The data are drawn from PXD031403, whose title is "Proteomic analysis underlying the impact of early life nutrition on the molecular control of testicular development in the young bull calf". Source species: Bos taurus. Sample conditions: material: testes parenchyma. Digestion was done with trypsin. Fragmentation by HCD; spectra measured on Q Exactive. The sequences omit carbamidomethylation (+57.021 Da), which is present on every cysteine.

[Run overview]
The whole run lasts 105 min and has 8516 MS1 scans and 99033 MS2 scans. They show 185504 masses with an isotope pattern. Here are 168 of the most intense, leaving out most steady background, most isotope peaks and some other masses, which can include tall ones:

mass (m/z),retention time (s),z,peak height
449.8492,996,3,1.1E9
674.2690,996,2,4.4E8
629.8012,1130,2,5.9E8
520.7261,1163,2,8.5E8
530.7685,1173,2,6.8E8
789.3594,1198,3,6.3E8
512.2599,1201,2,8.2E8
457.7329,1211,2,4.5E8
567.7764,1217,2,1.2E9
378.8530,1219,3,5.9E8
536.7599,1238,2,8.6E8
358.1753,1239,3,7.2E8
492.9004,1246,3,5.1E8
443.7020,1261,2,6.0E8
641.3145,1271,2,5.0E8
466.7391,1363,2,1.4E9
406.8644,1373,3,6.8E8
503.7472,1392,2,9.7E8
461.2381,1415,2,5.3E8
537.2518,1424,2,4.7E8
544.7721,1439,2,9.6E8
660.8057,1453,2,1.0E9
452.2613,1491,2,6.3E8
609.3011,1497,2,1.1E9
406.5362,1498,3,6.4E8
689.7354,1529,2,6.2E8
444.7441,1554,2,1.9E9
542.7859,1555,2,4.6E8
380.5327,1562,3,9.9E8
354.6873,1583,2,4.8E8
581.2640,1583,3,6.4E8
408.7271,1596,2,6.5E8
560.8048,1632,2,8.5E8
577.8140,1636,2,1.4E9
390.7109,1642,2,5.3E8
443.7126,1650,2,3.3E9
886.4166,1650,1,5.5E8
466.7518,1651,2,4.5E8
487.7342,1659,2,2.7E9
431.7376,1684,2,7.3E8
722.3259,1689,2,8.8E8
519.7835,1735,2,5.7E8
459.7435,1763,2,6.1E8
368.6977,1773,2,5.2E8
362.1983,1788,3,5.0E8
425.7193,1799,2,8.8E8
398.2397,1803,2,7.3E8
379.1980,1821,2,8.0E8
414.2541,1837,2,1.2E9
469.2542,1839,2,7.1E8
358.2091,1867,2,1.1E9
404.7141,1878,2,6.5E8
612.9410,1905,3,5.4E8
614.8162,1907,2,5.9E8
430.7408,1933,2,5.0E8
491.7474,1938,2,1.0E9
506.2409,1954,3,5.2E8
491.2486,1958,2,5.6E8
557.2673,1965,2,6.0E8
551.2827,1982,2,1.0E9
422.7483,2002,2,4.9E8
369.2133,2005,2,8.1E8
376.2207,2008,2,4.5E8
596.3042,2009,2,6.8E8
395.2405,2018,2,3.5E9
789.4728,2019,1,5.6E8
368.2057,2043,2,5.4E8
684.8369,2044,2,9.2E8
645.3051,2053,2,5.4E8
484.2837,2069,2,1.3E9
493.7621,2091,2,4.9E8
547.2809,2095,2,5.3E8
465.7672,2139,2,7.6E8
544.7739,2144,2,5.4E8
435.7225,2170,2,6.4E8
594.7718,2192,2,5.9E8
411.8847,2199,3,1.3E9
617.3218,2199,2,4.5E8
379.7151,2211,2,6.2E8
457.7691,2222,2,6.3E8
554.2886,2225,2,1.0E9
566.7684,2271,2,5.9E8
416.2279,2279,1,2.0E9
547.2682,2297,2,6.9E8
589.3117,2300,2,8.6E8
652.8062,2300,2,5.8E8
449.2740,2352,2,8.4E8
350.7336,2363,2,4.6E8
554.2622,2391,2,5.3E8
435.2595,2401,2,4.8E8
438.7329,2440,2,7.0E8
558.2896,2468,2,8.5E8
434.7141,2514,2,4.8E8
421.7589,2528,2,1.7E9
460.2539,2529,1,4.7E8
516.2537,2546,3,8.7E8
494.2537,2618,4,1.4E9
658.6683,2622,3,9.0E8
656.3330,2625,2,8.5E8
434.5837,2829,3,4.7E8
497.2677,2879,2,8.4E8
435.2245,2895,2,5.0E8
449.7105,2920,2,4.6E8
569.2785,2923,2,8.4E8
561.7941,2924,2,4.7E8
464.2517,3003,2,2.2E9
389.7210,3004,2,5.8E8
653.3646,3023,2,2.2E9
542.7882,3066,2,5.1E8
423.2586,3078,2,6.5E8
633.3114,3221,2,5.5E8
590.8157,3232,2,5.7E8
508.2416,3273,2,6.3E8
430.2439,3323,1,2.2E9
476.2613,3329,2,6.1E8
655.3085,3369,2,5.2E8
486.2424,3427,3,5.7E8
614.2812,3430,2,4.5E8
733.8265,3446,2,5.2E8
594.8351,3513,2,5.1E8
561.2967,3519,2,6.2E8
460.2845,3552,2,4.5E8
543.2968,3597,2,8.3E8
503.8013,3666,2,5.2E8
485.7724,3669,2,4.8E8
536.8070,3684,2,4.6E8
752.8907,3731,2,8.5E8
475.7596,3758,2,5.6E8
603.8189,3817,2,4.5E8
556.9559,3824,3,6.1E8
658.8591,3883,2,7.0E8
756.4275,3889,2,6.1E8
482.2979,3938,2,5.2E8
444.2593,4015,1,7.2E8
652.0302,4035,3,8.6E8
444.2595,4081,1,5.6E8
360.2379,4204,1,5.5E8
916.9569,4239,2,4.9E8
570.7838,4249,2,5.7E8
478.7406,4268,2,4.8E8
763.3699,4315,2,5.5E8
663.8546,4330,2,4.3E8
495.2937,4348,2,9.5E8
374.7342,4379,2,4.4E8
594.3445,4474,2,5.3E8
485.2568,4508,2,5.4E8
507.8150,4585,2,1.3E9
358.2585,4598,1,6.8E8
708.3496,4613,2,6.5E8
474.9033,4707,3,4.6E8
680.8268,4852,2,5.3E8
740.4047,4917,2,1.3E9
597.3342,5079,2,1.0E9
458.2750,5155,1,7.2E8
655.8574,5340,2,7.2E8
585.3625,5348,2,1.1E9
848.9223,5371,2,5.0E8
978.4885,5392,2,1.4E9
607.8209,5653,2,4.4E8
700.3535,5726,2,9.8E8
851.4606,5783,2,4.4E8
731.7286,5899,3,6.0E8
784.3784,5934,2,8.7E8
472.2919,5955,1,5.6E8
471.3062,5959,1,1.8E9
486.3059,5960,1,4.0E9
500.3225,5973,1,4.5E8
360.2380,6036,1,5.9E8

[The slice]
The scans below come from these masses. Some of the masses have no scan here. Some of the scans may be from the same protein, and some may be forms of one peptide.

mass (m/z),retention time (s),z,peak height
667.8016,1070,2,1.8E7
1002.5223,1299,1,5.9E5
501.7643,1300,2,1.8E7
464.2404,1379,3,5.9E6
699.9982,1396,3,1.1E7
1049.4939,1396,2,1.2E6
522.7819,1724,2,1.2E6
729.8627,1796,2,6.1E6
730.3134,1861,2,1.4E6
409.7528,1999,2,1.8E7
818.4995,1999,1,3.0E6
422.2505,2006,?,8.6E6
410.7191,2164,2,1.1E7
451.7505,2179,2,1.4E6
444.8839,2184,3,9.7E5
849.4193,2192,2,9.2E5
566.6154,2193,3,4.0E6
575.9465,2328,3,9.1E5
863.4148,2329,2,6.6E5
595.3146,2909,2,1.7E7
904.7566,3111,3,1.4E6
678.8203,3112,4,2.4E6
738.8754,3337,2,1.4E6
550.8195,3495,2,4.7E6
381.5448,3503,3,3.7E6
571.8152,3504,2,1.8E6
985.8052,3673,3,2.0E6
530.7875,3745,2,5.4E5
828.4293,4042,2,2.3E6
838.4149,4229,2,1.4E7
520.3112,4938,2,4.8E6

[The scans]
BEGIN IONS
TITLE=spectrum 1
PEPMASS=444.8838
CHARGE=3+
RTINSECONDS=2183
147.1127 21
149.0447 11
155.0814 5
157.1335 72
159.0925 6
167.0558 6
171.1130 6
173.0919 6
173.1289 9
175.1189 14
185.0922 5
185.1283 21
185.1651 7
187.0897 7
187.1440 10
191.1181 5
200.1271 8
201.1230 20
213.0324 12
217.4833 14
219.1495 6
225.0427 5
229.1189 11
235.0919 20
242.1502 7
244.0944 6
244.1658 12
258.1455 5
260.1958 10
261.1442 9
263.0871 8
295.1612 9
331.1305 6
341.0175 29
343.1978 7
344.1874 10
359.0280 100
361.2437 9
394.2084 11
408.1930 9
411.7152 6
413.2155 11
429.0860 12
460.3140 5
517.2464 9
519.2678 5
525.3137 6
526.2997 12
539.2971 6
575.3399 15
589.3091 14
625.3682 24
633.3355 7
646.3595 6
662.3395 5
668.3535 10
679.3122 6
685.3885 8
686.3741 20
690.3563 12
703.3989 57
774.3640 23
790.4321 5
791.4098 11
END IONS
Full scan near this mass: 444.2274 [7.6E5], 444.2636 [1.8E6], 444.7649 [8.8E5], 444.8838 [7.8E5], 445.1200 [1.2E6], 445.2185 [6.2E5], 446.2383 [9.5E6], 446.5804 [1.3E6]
Top candidate: EAVFAM[+15.9949]ENIHR, probable
Protein: Carboxypeptidase B2 (CPB2, Q2KIG3)
Fragment annotation: a2 (173.0919), y1 (175.1189), y6 2+ (408.1930), y8 2+ (517.2464), y4 (539.2971), y5 (668.3535)
Likely co-fragmented peptide: AIQDVTIK (2+), giving y1 (147.1127), b2 (185.1283), y2 (260.1958), y3 (361.2437), y4 (460.3140), y5 (575.3399), y6 (703.3989)

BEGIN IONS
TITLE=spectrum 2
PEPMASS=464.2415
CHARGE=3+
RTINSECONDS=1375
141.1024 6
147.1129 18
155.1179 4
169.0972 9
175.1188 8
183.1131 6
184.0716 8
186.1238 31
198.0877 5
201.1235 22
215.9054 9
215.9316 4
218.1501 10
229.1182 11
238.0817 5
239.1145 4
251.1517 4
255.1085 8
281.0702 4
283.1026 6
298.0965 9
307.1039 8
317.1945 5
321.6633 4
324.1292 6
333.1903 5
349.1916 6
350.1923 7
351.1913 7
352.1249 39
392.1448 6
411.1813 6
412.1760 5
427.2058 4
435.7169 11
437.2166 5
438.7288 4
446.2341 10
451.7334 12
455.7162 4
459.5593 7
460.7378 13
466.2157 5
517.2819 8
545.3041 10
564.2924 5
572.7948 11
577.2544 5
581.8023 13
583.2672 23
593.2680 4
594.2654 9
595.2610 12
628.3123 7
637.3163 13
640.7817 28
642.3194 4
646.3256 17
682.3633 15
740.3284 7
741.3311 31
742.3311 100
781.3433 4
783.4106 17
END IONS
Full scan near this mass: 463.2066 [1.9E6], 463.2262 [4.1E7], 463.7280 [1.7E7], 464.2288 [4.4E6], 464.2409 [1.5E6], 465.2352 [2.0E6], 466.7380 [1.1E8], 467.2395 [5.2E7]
Top candidate: VEELHTHVEAAR, secure
Protein: Nuclear mitotic apparatus protein 1 (NUMA1, A0ABI0P0E9)
Fragment annotation: y1 (175.1188), a2 (201.1235), b2 (229.1182), y3 (317.1945), internal HVEA (437.2166), y4 (446.2341), y8-H2O 2+ (451.7334), y8 2+ (460.7378), y9 2+ (517.2819), y5 (545.3041), y10-H2O 2+ (572.7948), y10 2+ (581.8023), y11-H2O 2+ (637.3163), y11 2+ (646.3256), y6 (682.3633), y7 (783.4106)

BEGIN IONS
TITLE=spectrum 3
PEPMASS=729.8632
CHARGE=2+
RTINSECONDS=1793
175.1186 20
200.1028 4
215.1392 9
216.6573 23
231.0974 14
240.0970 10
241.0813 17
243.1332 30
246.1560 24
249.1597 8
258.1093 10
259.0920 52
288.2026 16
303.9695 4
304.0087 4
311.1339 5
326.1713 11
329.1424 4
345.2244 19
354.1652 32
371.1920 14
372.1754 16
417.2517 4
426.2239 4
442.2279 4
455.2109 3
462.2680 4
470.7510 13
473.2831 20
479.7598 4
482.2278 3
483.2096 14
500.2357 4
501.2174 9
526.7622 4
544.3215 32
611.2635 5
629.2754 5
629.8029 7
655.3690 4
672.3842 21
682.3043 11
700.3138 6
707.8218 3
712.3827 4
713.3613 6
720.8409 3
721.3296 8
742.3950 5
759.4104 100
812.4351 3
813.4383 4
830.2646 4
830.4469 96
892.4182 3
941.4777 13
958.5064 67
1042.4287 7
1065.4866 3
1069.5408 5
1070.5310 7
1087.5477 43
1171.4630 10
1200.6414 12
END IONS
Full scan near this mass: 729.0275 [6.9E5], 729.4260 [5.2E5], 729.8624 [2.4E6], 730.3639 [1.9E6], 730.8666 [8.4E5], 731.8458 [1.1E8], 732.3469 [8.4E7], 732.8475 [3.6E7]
Top candidate: EELEQASQAQVAR, secure
Protein: Nuclear mitotic apparatus protein 1 (NUMA1, A0ABI0P0E9)
Fragment annotation: y1 (175.1186), internal QA (200.1028), internal EL-CO (215.1392), a2 (231.0974), internal EQ-H2O (240.0970), b2-H2O (241.0813), internal EL (243.1332), y2 (246.1560), internal EQ (258.1093), b2 (259.0920), y3 (345.2244), b3-H2O (354.1652), internal LEQ (371.1920), b3 (372.1754), internal LEQA (442.2279), y9-H2O 2+ (470.7510), y4 (473.2831), y9 2+ (479.7598), b4-H2O (483.2096), internal ELEQ (500.2357), b4 (501.2174), y5 (544.3215), b5-H2O (611.2635), b5 (629.2754), y6 (672.3842), b6-H2O (682.3043), b6 (700.3138), y7 (759.4104), y8-H2O (812.4351), y8 (830.4469), y9-NH3 (941.4777), y9 (958.5064), y10-H2O (1069.5408), y10-NH3 (1070.5310), y10 (1087.5477), y11 (1200.6414)

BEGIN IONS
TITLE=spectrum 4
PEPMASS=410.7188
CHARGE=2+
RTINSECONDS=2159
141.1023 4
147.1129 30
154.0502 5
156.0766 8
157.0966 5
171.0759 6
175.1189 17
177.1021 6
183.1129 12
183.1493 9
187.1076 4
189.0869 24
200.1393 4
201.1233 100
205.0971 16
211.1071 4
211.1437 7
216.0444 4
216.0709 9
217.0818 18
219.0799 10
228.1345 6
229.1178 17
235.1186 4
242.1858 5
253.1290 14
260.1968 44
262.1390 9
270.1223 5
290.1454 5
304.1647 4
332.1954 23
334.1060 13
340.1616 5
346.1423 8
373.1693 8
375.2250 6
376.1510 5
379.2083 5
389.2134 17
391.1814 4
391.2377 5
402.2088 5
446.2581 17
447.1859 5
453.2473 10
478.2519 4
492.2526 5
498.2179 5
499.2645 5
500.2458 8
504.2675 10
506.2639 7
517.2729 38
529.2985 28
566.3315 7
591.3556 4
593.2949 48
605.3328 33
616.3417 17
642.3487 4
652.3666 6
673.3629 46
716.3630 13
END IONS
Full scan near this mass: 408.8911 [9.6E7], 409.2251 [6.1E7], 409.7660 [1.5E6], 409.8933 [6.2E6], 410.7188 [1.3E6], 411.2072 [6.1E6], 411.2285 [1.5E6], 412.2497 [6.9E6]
Top candidate: FGVQVDR, secure
Protein: Src substrate cortactin (CTTN, Q1RMR3)
Fragment annotation: y1 (175.1189), a2 (177.1021), b2 (205.0971), y2 (290.1454), b3 (304.1647), y3 (389.2134), precursor-NH3 2+ (402.2088), y4-H2O (499.2645), y4-NH3 (500.2458), y4 (517.2729), y5 (616.3417), y6 (673.3629)

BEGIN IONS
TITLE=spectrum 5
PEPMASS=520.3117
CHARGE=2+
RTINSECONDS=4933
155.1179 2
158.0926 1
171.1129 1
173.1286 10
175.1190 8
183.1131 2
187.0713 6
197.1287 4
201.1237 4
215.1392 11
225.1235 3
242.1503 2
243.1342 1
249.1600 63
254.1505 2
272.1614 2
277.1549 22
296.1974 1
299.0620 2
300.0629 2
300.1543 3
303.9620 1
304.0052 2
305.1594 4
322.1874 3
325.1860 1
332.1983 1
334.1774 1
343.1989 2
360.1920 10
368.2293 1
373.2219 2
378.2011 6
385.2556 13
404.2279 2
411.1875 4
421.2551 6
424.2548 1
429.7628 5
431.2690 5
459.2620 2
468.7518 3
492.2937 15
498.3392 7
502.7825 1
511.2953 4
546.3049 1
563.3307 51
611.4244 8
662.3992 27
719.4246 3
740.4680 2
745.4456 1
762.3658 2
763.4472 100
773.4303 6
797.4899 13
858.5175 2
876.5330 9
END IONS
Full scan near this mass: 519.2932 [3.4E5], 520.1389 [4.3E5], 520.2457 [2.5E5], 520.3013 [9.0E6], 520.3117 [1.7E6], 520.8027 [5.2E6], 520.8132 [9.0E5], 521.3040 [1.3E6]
Top candidate: ELGELLPLR, secure
Protein: Nuclear mitotic apparatus protein 1 (NUMA1, A0ABI0P0E9)
Fragment annotation: y1-NH3 (158.0926), y1 (175.1190), a2 (215.1392), b2-H2O (225.1235), b2 (243.1342), a3 (272.1614), b3 (300.1543), y3-NH3 (368.2293), y3 (385.2556), b4-H2O (411.1875), y4 (498.3392), y5 (611.4244), y6 (740.4680), y7 (797.4899)
Likely co-fragmented peptide: YLTVAAVFR (2+), giving b2 (277.1549), y2 (322.1874), b3 (378.2011), y3 (421.2551), y4 (492.2937), y5 (563.3307), y6 (662.3992), y7 (763.4472), y8 (876.5330)

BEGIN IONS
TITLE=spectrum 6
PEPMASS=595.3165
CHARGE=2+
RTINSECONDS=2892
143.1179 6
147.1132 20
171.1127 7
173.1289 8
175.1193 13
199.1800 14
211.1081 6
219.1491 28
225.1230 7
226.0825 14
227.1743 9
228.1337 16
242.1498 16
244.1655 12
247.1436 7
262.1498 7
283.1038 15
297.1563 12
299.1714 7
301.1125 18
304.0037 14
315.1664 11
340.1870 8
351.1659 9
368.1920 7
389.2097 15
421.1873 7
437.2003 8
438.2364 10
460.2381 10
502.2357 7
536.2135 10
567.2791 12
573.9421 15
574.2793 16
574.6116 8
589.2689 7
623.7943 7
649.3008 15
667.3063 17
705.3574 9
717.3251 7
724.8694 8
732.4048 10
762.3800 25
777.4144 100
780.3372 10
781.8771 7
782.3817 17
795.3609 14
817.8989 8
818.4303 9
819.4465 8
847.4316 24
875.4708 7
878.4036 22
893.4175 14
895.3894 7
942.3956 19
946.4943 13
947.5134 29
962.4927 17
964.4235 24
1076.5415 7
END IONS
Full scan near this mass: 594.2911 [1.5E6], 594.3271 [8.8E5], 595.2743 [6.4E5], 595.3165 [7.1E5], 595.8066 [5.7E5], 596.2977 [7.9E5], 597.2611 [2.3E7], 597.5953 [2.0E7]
Top candidate: INSIIIDNCK, secure
Protein: Adenylyl cyclase-associated protein (CAP2, A0A3Q1MG38)
Fragment annotation: y1 (147.1132), b2-NH3 (211.1081), b2 (228.1337), b3-H2O (297.1563), b3 (315.1664), y3 (421.1873), y7 2+ (438.2364), y4 (536.2135), y5 (649.3008), y6 (762.3800), y7 (875.4708), y8 (962.4927), y9 (1076.5415)

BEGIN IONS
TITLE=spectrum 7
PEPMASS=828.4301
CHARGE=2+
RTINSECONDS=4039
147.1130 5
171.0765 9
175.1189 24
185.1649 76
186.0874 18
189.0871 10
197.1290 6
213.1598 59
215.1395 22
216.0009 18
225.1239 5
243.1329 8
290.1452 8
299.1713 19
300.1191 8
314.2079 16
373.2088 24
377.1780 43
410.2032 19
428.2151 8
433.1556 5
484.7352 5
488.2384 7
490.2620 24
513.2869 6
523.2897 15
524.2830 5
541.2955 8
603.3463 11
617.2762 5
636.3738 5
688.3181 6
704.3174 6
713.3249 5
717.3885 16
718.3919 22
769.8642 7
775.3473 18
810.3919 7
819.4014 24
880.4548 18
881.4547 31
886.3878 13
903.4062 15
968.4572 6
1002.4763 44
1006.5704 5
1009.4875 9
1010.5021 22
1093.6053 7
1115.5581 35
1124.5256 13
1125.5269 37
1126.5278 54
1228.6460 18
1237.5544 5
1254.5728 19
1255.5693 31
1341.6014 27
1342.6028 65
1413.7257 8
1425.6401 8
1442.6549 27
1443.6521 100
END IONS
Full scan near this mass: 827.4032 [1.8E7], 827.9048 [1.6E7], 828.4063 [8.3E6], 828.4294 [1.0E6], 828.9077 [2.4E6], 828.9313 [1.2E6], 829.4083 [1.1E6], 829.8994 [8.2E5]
Top candidate: EIGQLIVQSAEDPEK, secure
Protein: DENN domain containing 10 (DENND10, A0ABI0NIS7)
Fragment annotation: y1 (147.1130), a2 (215.1395), b2-H2O (225.1239), b2 (243.1329), internal IGQ (299.1713), y3 (373.2088), b4-H2O (410.2032), b4 (428.2151), y4 (488.2384), b5-H2O (523.2897), b5 (541.2955), y5 (617.2762), b6-H2O (636.3738), y6 (688.3181), y7 (775.3473), y8-NH3 (886.3878), y8 (903.4062), y9 (1002.4763), y10 (1115.5581), y11 (1228.6460), y13 (1413.7257)
Likely co-fragmented peptide: VLTSEDEYNLLSDR (2+), giving y1 (175.1189), b2 (213.1598), y2 (290.1452), b3 (314.2079), y3 (377.1780), y4 (490.2620), y5 (603.3463), y6 (717.3885), y7 (880.4548), y9 (1124.5256)

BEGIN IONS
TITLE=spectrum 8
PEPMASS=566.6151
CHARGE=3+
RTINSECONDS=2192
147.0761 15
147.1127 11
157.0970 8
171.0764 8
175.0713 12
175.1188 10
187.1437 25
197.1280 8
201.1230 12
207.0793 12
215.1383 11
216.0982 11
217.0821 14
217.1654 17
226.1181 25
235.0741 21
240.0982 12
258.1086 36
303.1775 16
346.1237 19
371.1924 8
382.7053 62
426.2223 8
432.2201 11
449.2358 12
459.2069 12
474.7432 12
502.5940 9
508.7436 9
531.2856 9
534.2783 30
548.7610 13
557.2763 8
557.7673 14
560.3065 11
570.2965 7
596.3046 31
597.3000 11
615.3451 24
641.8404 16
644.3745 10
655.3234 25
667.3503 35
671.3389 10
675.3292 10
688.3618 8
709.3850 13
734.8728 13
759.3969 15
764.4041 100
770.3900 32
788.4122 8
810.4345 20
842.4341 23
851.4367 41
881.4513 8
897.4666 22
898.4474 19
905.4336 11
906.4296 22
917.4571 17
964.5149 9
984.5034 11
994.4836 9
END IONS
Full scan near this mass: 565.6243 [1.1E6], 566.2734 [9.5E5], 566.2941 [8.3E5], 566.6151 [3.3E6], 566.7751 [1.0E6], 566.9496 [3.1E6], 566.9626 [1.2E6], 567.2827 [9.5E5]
Top candidate: SSTISEELSPPSHQAK, secure
Protein: Nuclear mitotic apparatus protein 1 (NUMA1, A0ABI0P0E9)
Fragment annotation: a2 (147.0761), y1 (147.1127), b2 (175.0713), y2-NH3 (201.1230), b3-H2O (258.1086), internal SEE (346.1237), b4-H2O (371.1924), y7 2+ (382.7053), y8 2+ (426.2223), internal ISEE (459.2069), y5 (570.2965), y12 2+ (655.3234), y6 (667.3503), y7 (764.4041), y8 (851.4367), y9 (964.5149)

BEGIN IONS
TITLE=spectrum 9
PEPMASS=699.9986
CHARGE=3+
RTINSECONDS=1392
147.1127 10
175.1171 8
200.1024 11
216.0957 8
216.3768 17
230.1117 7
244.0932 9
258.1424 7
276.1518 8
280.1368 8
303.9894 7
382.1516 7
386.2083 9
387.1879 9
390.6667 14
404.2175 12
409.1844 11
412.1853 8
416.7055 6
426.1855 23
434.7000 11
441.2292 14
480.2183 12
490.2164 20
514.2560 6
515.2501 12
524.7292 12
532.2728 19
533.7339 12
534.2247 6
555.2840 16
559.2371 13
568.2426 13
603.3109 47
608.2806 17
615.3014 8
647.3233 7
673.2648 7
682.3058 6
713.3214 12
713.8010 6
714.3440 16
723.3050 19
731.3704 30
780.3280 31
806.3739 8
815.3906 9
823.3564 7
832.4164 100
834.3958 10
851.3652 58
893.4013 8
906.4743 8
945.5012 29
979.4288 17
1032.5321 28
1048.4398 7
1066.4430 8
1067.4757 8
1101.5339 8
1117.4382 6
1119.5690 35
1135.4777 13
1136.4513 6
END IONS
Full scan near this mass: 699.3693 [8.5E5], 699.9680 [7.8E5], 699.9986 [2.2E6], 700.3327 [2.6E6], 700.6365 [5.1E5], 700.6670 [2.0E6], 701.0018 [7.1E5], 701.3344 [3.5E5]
Top candidate: AAHEAQDGAQSSLTQAQQEK, secure
Protein: Nuclear mitotic apparatus protein 1 (NUMA1, A0ABI0P0E9)
Fragment annotation: y1 (147.1127), internal AQ (200.1024), internal TQ (230.1117), internal QD (244.0932), y2-H2O (258.1424), y2 (276.1518), b3 (280.1368), b8-NH3 2+ (382.1516), y3-H2O (386.2083), y3-NH3 (387.1879), b8 2+ (390.6667), y3 (404.2175), b4 (409.1844), y7 2+ (416.7055), b9 2+ (426.1855), b5 (480.2183), b10 2+ (490.2164), y4-H2O (514.2560), y4-NH3 (515.2501), b11-H2O 2+ (524.7292), y4 (532.2728), b11 2+ (533.7339), b12-H2O 2+ (568.2426), y5 (603.3109), b6 (608.2806), y11-H2O 2+ (615.3014), y6-NH3 (714.3440), b7 (723.3050), y6 (731.3704), b8 (780.3280), y7-NH3 (815.3906), y7 (832.4164), b9 (851.3652), y8 (945.5012), b10 (979.4288), y9 (1032.5321), b11-H2O (1048.4398), b11 (1066.4430), y10 (1119.5690), b12-H2O (1135.4777), b12-NH3 (1136.4513)

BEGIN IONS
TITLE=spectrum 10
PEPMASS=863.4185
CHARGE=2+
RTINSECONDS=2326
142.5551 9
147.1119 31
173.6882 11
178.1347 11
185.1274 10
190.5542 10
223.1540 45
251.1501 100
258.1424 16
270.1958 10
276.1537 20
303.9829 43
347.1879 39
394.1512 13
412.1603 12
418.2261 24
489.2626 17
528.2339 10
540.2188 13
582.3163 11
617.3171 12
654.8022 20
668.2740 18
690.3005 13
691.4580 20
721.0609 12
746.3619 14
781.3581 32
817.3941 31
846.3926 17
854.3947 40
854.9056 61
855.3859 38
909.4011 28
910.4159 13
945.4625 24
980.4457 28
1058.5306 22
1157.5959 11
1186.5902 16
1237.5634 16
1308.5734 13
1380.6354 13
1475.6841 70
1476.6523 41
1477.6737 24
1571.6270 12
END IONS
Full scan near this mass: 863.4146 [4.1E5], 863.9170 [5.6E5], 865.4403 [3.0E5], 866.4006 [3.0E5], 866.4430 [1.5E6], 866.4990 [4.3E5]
Top candidate: HLCQ[+0.9840]QLQAEQAAAEK, secure
Protein: Nuclear mitotic apparatus protein 1 (NUMA1, A0ABI0P0E9)
Fragment annotation: y1 (147.1119), a2 (223.1540), b2 (251.1501), y2-H2O (258.1424), y2 (276.1537), y3 (347.1879), y4 (418.2261), y5 (489.2626), b4 (540.2188), y6 (617.3171), b11 2+ (654.8022), b5 (668.2740), y7 (746.3619), b6 (781.3581), y8 (817.3941), precursor-H2O 2+ (854.3947), precursor-NH3 2+ (854.9056), b7 (909.4011), y9 (945.4625), b8 (980.4457), y10 (1058.5306), y11 (1186.5902), b10 (1237.5634), b11 (1308.5734), y13 (1475.6841)

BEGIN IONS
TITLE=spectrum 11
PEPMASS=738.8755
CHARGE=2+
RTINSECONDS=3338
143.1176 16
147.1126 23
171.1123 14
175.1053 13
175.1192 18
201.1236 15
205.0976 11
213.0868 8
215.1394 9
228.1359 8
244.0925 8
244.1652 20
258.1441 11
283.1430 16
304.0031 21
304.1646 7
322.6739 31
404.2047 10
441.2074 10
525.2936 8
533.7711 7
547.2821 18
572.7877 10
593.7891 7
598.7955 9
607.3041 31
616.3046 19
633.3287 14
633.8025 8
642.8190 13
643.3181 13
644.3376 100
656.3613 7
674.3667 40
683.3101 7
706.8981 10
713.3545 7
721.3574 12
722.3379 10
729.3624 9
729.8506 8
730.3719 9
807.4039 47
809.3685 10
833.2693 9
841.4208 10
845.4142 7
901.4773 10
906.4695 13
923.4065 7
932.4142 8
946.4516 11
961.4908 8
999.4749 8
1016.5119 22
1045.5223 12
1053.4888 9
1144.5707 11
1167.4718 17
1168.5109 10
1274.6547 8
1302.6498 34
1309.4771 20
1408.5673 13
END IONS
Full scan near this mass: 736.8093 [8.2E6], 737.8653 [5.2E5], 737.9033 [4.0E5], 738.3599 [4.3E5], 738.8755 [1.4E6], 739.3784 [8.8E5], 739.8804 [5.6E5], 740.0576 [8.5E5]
Relative to scan 4, this peptide measures about 656.31 Da heavier. Recurring here: that scan's b2 and b3. Moved by the same mass: that scan's y2 to 946.4516 (y9 here), y3 to 1045.5223 (y10 here).
Top candidate: FGVQVDRVDQSAVG, secure
Protein: Src substrate cortactin (CTTN, Q1RMR3)
Fragment annotation: y2 (175.1053), b2 (205.0976), internal SAV (258.1441), b3 (304.1646), b10 2+ (572.7877), b11-H2O 2+ (607.3041), b11 2+ (616.3046), b12-H2O 2+ (642.8190), b12-H2O 2+ 13C (643.3181), b8 (901.4773), y9 (946.4516), b9-NH3 (999.4749), b9 (1016.5119), y10 (1045.5223), b10 (1144.5707), b12 (1302.6498)

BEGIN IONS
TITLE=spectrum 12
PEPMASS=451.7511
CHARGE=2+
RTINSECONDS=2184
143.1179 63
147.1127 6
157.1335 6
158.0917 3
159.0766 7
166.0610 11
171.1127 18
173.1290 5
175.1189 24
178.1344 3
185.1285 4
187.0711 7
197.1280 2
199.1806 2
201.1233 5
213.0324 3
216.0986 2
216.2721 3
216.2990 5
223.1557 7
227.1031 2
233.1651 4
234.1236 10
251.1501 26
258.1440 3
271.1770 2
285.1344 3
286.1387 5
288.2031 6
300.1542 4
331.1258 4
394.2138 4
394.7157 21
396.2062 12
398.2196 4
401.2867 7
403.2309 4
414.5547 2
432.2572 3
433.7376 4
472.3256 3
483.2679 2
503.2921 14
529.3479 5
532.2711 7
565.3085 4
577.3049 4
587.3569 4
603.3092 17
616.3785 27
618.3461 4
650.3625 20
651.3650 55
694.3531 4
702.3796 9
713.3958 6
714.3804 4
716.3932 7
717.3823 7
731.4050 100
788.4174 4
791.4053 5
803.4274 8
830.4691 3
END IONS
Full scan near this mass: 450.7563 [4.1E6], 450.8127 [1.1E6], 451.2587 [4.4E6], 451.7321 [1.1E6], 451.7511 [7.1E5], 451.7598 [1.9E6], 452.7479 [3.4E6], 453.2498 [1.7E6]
Top candidate: VTDDALIR, probable
Protein: 2',5'-phosphodiesterase 12 (PDE12, Q08DF7)
Fragment annotation: y1-NH3 (158.0917), a2 (173.1290), y1 (175.1189), b2 (201.1233), y2-NH3 (271.1770), y2 (288.2031), y3 (401.2867), y4 (472.3256), y5 (587.3569), y6 (702.3796), y7 (803.4274)

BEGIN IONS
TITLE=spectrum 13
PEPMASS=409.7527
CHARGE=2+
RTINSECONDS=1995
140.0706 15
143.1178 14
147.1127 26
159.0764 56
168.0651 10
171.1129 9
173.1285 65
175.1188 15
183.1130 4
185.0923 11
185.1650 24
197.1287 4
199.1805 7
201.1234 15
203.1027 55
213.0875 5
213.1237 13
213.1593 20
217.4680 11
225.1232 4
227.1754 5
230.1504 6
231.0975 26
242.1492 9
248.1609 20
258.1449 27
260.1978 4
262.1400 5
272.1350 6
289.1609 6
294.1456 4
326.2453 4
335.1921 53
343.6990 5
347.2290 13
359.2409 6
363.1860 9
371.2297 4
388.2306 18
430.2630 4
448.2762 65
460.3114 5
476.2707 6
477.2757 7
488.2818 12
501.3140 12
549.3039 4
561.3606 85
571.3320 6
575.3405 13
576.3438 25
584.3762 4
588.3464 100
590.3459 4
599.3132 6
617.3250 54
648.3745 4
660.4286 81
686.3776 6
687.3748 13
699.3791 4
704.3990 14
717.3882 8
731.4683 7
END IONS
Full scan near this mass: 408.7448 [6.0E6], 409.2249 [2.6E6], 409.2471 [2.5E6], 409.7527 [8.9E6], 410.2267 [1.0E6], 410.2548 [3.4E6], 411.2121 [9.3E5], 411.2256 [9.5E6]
Top candidate: SAVLISTK, probable
Fragment annotation: y1 (147.1127), b2 (159.0764), a3 (230.1504), y2 (248.1609), b3 (258.1449), internal VLI (326.2453), y3 (335.1921), b4 (371.2297), y4-H2O (430.2630), y4 (448.2762), y5 (561.3606), y6 (660.4286), y7 (731.4683)

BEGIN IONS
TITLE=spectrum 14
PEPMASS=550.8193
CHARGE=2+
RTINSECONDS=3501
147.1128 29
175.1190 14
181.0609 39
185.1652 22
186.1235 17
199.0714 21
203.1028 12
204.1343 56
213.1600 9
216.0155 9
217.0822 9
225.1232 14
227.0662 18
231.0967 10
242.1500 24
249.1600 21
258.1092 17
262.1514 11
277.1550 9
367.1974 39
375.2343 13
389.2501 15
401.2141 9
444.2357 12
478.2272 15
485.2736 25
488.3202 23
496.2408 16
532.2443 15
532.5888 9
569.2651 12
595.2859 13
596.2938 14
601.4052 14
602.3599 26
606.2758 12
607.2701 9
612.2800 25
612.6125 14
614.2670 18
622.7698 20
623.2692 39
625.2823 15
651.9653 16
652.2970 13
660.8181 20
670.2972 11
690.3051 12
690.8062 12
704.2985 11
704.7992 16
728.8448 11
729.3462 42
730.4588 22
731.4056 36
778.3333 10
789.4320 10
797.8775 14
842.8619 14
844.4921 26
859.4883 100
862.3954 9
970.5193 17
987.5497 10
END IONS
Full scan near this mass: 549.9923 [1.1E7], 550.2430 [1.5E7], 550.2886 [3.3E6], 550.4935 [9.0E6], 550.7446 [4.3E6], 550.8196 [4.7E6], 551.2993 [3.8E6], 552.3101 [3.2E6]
Top candidate: IQEELVTLR, secure
Protein: Sad1 and UNC84 domain containing 2 (SUN2, F6PTU3)
Fragment annotation: y1 (175.1190), b2-NH3 (225.1232), b2 (242.1500), y3 (389.2501), y8-H2O 2+ (485.2736), y4 (488.3202), b5-NH3 (596.2938), y5 (601.4052), y7 (859.4883), y8-NH3 (970.5193), y8 (987.5497)
Likely co-fragmented peptide: AGELENIISR (2+), giving b3 (258.1092), y2 (262.1514), y3 (375.2343), y5 (602.3599), y6 (731.4056), y7 (844.4921)

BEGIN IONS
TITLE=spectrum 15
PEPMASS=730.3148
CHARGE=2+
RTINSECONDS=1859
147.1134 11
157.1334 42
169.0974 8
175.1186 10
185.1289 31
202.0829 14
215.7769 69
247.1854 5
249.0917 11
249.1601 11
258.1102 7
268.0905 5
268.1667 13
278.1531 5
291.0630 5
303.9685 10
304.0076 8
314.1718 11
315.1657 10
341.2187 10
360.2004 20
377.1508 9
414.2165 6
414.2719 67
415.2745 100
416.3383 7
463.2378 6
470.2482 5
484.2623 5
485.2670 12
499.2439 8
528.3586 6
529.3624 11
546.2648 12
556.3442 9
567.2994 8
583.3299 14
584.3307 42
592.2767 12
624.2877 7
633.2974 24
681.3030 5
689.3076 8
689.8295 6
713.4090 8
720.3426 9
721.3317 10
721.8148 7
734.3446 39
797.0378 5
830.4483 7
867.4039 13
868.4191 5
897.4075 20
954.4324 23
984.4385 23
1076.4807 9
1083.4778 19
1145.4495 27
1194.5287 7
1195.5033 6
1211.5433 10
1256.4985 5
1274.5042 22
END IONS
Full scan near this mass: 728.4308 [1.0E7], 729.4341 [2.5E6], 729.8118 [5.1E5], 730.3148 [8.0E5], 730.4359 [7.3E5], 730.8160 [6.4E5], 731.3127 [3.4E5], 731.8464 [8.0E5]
Top candidate: M[+15.9949]TQESFQENAMK, probable
Protein: Sad1 and UNC84 domain containing 2 (SUN2, F6PTU3)
Fragment annotation: y1 (147.1134), b2 (249.0917), y2 (278.1531), b3 (377.1508), y4 (463.2378), y5 (592.2767), y6 (720.3426), y7 (867.4039), y8 (954.4324), y9 (1083.4778), y10-NH3 (1194.5287), y10 (1211.5433)

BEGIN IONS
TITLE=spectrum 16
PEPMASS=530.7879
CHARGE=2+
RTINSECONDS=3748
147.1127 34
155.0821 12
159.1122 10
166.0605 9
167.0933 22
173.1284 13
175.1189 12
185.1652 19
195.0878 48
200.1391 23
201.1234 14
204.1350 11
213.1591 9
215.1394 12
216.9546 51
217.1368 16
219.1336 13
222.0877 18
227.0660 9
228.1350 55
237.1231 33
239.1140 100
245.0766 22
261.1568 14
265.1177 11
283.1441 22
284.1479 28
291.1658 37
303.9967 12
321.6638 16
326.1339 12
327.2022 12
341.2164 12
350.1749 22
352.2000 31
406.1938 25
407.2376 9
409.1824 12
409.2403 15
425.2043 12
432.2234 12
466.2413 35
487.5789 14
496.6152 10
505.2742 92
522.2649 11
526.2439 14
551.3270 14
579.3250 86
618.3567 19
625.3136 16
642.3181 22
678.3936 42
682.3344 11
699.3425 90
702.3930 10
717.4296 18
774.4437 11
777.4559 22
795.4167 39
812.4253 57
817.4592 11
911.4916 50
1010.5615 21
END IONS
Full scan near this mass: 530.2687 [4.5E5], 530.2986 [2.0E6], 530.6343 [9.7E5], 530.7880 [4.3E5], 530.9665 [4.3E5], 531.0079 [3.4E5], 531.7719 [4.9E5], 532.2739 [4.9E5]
Top candidate: EDVVIPFNK, secure
Protein: Chromosome 8 C9orf85 homolog (C8H9orf85, A0A3Q1LVC6)
Fragment annotation: y1 (147.1127), b2-H2O (227.0660), b2 (245.0766), y2 (261.1568), b3-H2O (326.1339), b4-H2O (425.2043), y4 (505.2742), precursor-NH3 2+ (522.2649), y5 (618.3567), y6 (717.4296)

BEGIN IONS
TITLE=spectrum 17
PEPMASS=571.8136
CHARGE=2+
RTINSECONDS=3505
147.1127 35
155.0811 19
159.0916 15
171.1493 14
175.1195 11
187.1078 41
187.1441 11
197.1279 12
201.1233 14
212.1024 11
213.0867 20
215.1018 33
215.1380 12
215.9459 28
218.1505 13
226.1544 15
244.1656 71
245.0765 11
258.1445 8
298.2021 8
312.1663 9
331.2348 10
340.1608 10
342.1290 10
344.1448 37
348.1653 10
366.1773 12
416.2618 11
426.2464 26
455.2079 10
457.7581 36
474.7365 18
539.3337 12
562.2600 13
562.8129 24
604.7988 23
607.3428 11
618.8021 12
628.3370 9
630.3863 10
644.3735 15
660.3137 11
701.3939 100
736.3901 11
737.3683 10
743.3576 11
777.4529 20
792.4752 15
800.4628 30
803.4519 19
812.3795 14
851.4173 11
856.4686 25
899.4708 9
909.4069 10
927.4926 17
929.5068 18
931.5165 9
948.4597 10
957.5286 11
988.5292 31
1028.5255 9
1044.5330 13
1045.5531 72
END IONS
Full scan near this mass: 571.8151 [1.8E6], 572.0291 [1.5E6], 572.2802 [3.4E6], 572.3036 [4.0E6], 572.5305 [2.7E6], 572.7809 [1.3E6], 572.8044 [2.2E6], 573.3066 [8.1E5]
Top candidate: EVHFLELQK, probable
Protein: Nuclear mitotic apparatus protein 1 (NUMA1, A0ABI0P0E9)
Fragment annotation: y1 (147.1127), a2 (201.1233), y2-NH3 (258.1445), b3-H2O (348.1653), b3 (366.1773), y7 2+ (457.7581), precursor-H2O 2+ (562.8129), y5 (630.3863), b6-H2O (737.3683), y6 (777.4529)

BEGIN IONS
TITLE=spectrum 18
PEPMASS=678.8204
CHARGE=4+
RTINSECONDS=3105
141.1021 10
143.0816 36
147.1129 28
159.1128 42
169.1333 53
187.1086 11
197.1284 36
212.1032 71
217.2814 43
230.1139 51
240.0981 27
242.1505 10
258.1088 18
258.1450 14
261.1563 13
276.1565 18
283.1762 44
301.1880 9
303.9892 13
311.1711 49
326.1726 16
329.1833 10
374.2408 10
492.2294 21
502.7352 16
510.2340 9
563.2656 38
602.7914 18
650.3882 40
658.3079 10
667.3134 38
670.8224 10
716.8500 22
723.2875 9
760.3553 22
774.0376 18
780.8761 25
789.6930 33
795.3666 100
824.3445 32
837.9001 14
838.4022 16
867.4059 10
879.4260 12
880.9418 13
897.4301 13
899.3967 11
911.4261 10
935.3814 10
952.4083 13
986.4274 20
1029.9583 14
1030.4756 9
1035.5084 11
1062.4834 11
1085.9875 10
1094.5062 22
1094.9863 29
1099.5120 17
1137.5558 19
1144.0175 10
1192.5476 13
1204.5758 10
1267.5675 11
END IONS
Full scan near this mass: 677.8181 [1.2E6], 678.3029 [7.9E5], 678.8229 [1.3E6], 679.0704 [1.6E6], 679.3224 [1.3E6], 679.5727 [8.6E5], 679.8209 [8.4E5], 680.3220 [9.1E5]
Top candidate: AASVPVEFQEHHLSEVQNM[+15.9949]ASEEK, secure
Protein: Isocitrate dehydrogenase [NAD] subunit beta, mitochondrial (IDH3B, O77784)
Fragment annotation: b2 (143.0816), y1 (147.1129), internal SV-CO (159.1128), internal VP-CO (169.1333), internal SV (187.1086), internal VP (197.1284), b3-H2O (212.1032), b3 (230.1139), internal QE-H2O (240.0981), internal QE (258.1088), y2-H2O (258.1450), y2 (276.1565), a4 (301.1880), b4-H2O (311.1711), internal PVE (326.1726), b4 (329.1833), y4 (492.2294), y5 (563.2656), b12-NH3 2+ (658.3079), y20 3+ (795.3666), y7 (824.3445), b16 2+ (880.9418), y8-NH3 (935.3814), y8 (952.4083), y17 2+ (1029.9583), y18-NH3 2+ (1085.9875), y19 2+ (1144.0175), y20 2+ (1192.5476), y11 (1267.5675)

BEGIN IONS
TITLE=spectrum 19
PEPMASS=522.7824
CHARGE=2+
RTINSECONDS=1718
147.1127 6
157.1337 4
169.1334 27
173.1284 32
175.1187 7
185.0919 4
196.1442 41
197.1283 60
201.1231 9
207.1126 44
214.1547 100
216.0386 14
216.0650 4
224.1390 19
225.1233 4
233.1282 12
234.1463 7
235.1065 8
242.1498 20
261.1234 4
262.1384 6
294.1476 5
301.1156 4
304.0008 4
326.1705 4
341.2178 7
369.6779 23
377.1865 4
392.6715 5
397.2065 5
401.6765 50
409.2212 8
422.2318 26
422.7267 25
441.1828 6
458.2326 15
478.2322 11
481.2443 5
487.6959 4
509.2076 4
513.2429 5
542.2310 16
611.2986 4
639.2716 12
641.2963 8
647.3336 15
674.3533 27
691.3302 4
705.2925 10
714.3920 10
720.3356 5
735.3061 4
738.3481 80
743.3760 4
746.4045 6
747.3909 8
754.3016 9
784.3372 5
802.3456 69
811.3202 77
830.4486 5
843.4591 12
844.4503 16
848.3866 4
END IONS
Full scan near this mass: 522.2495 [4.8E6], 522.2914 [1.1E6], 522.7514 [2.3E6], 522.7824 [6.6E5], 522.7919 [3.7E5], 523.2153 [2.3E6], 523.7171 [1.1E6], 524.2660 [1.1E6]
Top candidate: no peptide assigned

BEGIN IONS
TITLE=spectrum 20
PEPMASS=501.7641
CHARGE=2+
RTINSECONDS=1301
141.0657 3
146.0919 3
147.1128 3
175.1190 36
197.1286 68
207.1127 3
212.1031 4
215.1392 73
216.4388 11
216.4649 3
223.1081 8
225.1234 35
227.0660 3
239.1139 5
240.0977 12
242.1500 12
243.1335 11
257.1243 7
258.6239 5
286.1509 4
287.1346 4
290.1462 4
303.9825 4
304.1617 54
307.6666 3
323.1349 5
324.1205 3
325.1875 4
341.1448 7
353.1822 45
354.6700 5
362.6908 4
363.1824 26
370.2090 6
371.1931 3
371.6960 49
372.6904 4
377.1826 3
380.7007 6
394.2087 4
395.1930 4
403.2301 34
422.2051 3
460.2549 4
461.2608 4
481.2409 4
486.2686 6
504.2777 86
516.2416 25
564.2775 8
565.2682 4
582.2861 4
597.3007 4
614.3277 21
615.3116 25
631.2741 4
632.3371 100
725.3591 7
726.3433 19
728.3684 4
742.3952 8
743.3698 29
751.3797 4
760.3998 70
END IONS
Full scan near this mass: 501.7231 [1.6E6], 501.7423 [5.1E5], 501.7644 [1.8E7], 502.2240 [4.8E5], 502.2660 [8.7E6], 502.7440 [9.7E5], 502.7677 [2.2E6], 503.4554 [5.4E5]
Top candidate: ELQQTVER, secure
Protein: Nuclear mitotic apparatus protein 1 (NUMA1, A0ABI0P0E9)
Fragment annotation: y1 (175.1190), a2 (215.1392), b2-H2O (225.1234), internal LQ (242.1500), b2 (243.1335), internal QQ (257.1243), y2-H2O (286.1509), y2-NH3 (287.1346), y2 (304.1617), y5-H2O 2+ (307.6666), b3-H2O (353.1822), internal LQQ (370.2090), b3 (371.1931), y6-H2O 2+ (371.6960), y6 2+ (380.7007), y3 (403.2301), b4-H2O (481.2409), y4-H2O (486.2686), y4 (504.2777), b5-H2O (582.2861), y5-H2O (614.3277), y5-NH3 (615.3116), y5 (632.3371), y6-NH3 (743.3698), y6 (760.3998)

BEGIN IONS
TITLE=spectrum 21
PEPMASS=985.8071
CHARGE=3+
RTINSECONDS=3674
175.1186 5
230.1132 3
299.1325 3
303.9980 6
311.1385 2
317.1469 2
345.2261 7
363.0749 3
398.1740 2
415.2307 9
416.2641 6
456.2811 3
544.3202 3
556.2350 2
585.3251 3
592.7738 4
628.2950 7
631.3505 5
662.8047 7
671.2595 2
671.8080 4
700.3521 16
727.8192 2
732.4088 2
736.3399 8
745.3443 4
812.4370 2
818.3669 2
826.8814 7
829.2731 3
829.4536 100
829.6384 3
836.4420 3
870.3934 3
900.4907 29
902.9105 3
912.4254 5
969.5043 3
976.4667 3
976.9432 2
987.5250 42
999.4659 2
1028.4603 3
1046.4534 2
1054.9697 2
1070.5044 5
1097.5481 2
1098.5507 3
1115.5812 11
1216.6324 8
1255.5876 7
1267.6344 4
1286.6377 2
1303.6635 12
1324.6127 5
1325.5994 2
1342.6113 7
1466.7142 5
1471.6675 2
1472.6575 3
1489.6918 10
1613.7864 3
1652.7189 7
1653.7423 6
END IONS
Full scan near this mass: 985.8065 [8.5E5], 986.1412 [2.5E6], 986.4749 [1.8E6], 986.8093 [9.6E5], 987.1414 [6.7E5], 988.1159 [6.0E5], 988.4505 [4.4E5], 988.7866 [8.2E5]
Top candidate: KLDVEDPDSANASFYSTQSAPTSQAGLR, secure
Protein: Nuclear mitotic apparatus protein 1 (NUMA1, A0ABI0P0E9)
Fragment annotation: y1 (175.1186), internal TQ (230.1132), internal FY (311.1385), internal STQ (317.1469), y3 (345.2261), internal SFY (398.1740), y8 2+ (415.2307), y4 (416.2641), b4 (456.2811), y5 (544.3202), internal PDSANA (556.2350), b5 (585.3251), b11 2+ (592.7738), b12 2+ (628.2950), y6 (631.3505), b13-H2O 2+ (662.8047), b13 2+ (671.8080), b6 (700.3521), y7 (732.4088), b14-H2O 2+ (736.3399), b14 2+ (745.3443), y8-NH3 (812.4370), b15-NH3 2+ (818.3669), b15 2+ (826.8814), y8 (829.4536), b16 2+ (870.3934), y9 (900.4907), b8 (912.4254), y10-H2O (969.5043), y10 (987.5250), b9 (999.4659), b19 2+ (1028.4603), b20-H2O 2+ (1054.9697), b10 (1070.5044), y11-NH3 (1098.5507), y11 (1115.5812), y12 (1216.6324), b12 (1255.5876), y13-NH3 (1286.6377), y13 (1303.6635), b13-H2O (1324.6127), b13-NH3 (1325.5994), b13 (1342.6113), y14 (1466.7142), b14-H2O (1471.6675), b14-NH3 (1472.6575), b14 (1489.6918), y15 (1613.7864)

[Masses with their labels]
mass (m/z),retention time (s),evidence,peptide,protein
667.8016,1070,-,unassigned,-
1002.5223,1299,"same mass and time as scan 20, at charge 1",ELQQTVER,NUMA1
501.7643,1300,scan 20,ELQQTVER,NUMA1
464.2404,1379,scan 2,VEELHTHVEAAR,NUMA1
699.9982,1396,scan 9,AAHEAQDGAQSSLTQAQQEK,NUMA1
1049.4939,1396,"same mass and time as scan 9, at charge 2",AAHEAQDGAQSSLTQAQQEK,NUMA1
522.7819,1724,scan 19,unassigned,-
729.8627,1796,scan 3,EELEQASQAQVAR,NUMA1
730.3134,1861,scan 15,M[+15.9949]TQESFQENAMK,SUN2
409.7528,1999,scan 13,SAVLISTK,-
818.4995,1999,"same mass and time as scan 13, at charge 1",SAVLISTK,-
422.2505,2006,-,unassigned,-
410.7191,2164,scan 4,FGVQVDR,CTTN
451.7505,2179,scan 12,VTDDALIR,PDE12
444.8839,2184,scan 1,EAVFAM[+15.9949]ENIHR,CPB2
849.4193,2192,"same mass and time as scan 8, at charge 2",SSTISEELSPPSHQAK,NUMA1
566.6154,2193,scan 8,SSTISEELSPPSHQAK,NUMA1
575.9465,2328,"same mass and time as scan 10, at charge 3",HLCQ[+0.9840]QLQAEQAAAEK,NUMA1
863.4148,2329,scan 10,HLCQ[+0.9840]QLQAEQAAAEK,NUMA1
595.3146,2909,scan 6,INSIIIDNCK,CAP2
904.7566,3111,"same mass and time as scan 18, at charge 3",AASVPVEFQEHHLSEVQNM[+15.9949]ASEEK,IDH3B
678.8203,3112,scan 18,AASVPVEFQEHHLSEVQNM[+15.9949]ASEEK,IDH3B
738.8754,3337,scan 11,FGVQVDRVDQSAVG,CTTN
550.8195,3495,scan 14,IQEELVTLR,SUN2
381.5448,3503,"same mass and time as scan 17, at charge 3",EVHFLELQK,NUMA1
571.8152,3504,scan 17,EVHFLELQK,NUMA1
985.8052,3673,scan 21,KLDVEDPDSANASFYSTQSAPTSQAGLR,NUMA1
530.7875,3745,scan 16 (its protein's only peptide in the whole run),EDVVIPFNK,C8H9orf85 (rests on one peptide)
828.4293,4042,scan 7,EIGQLIVQSAEDPEK,DENND10
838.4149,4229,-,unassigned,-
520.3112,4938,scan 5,ELGELLPLR,NUMA1

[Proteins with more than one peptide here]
- Scans 2, 3, 5, 8, 9, 10, 17, 20 and 21: 9 peptides of Nuclear mitotic apparatus protein 1 (NUMA1, A0ABI0P0E9). These scans cover residues 161-176, 178-186, 482-494, 625-644, 651-662, 1081-1088, 1364-1378, 1404-1412 and 1820-1847 of its 2114 residues.
- Scans 4 and 11: 2 peptides of Src substrate cortactin (CTTN, Q1RMR3). These scans cover residues 125-138 of its 538 residues.
- Scans 14 and 15: 2 peptides of Sad1 and UNC84 domain containing 2 (SUN2, F6PTU3). These scans cover residues 463-471 and 506-517 of its 825 residues.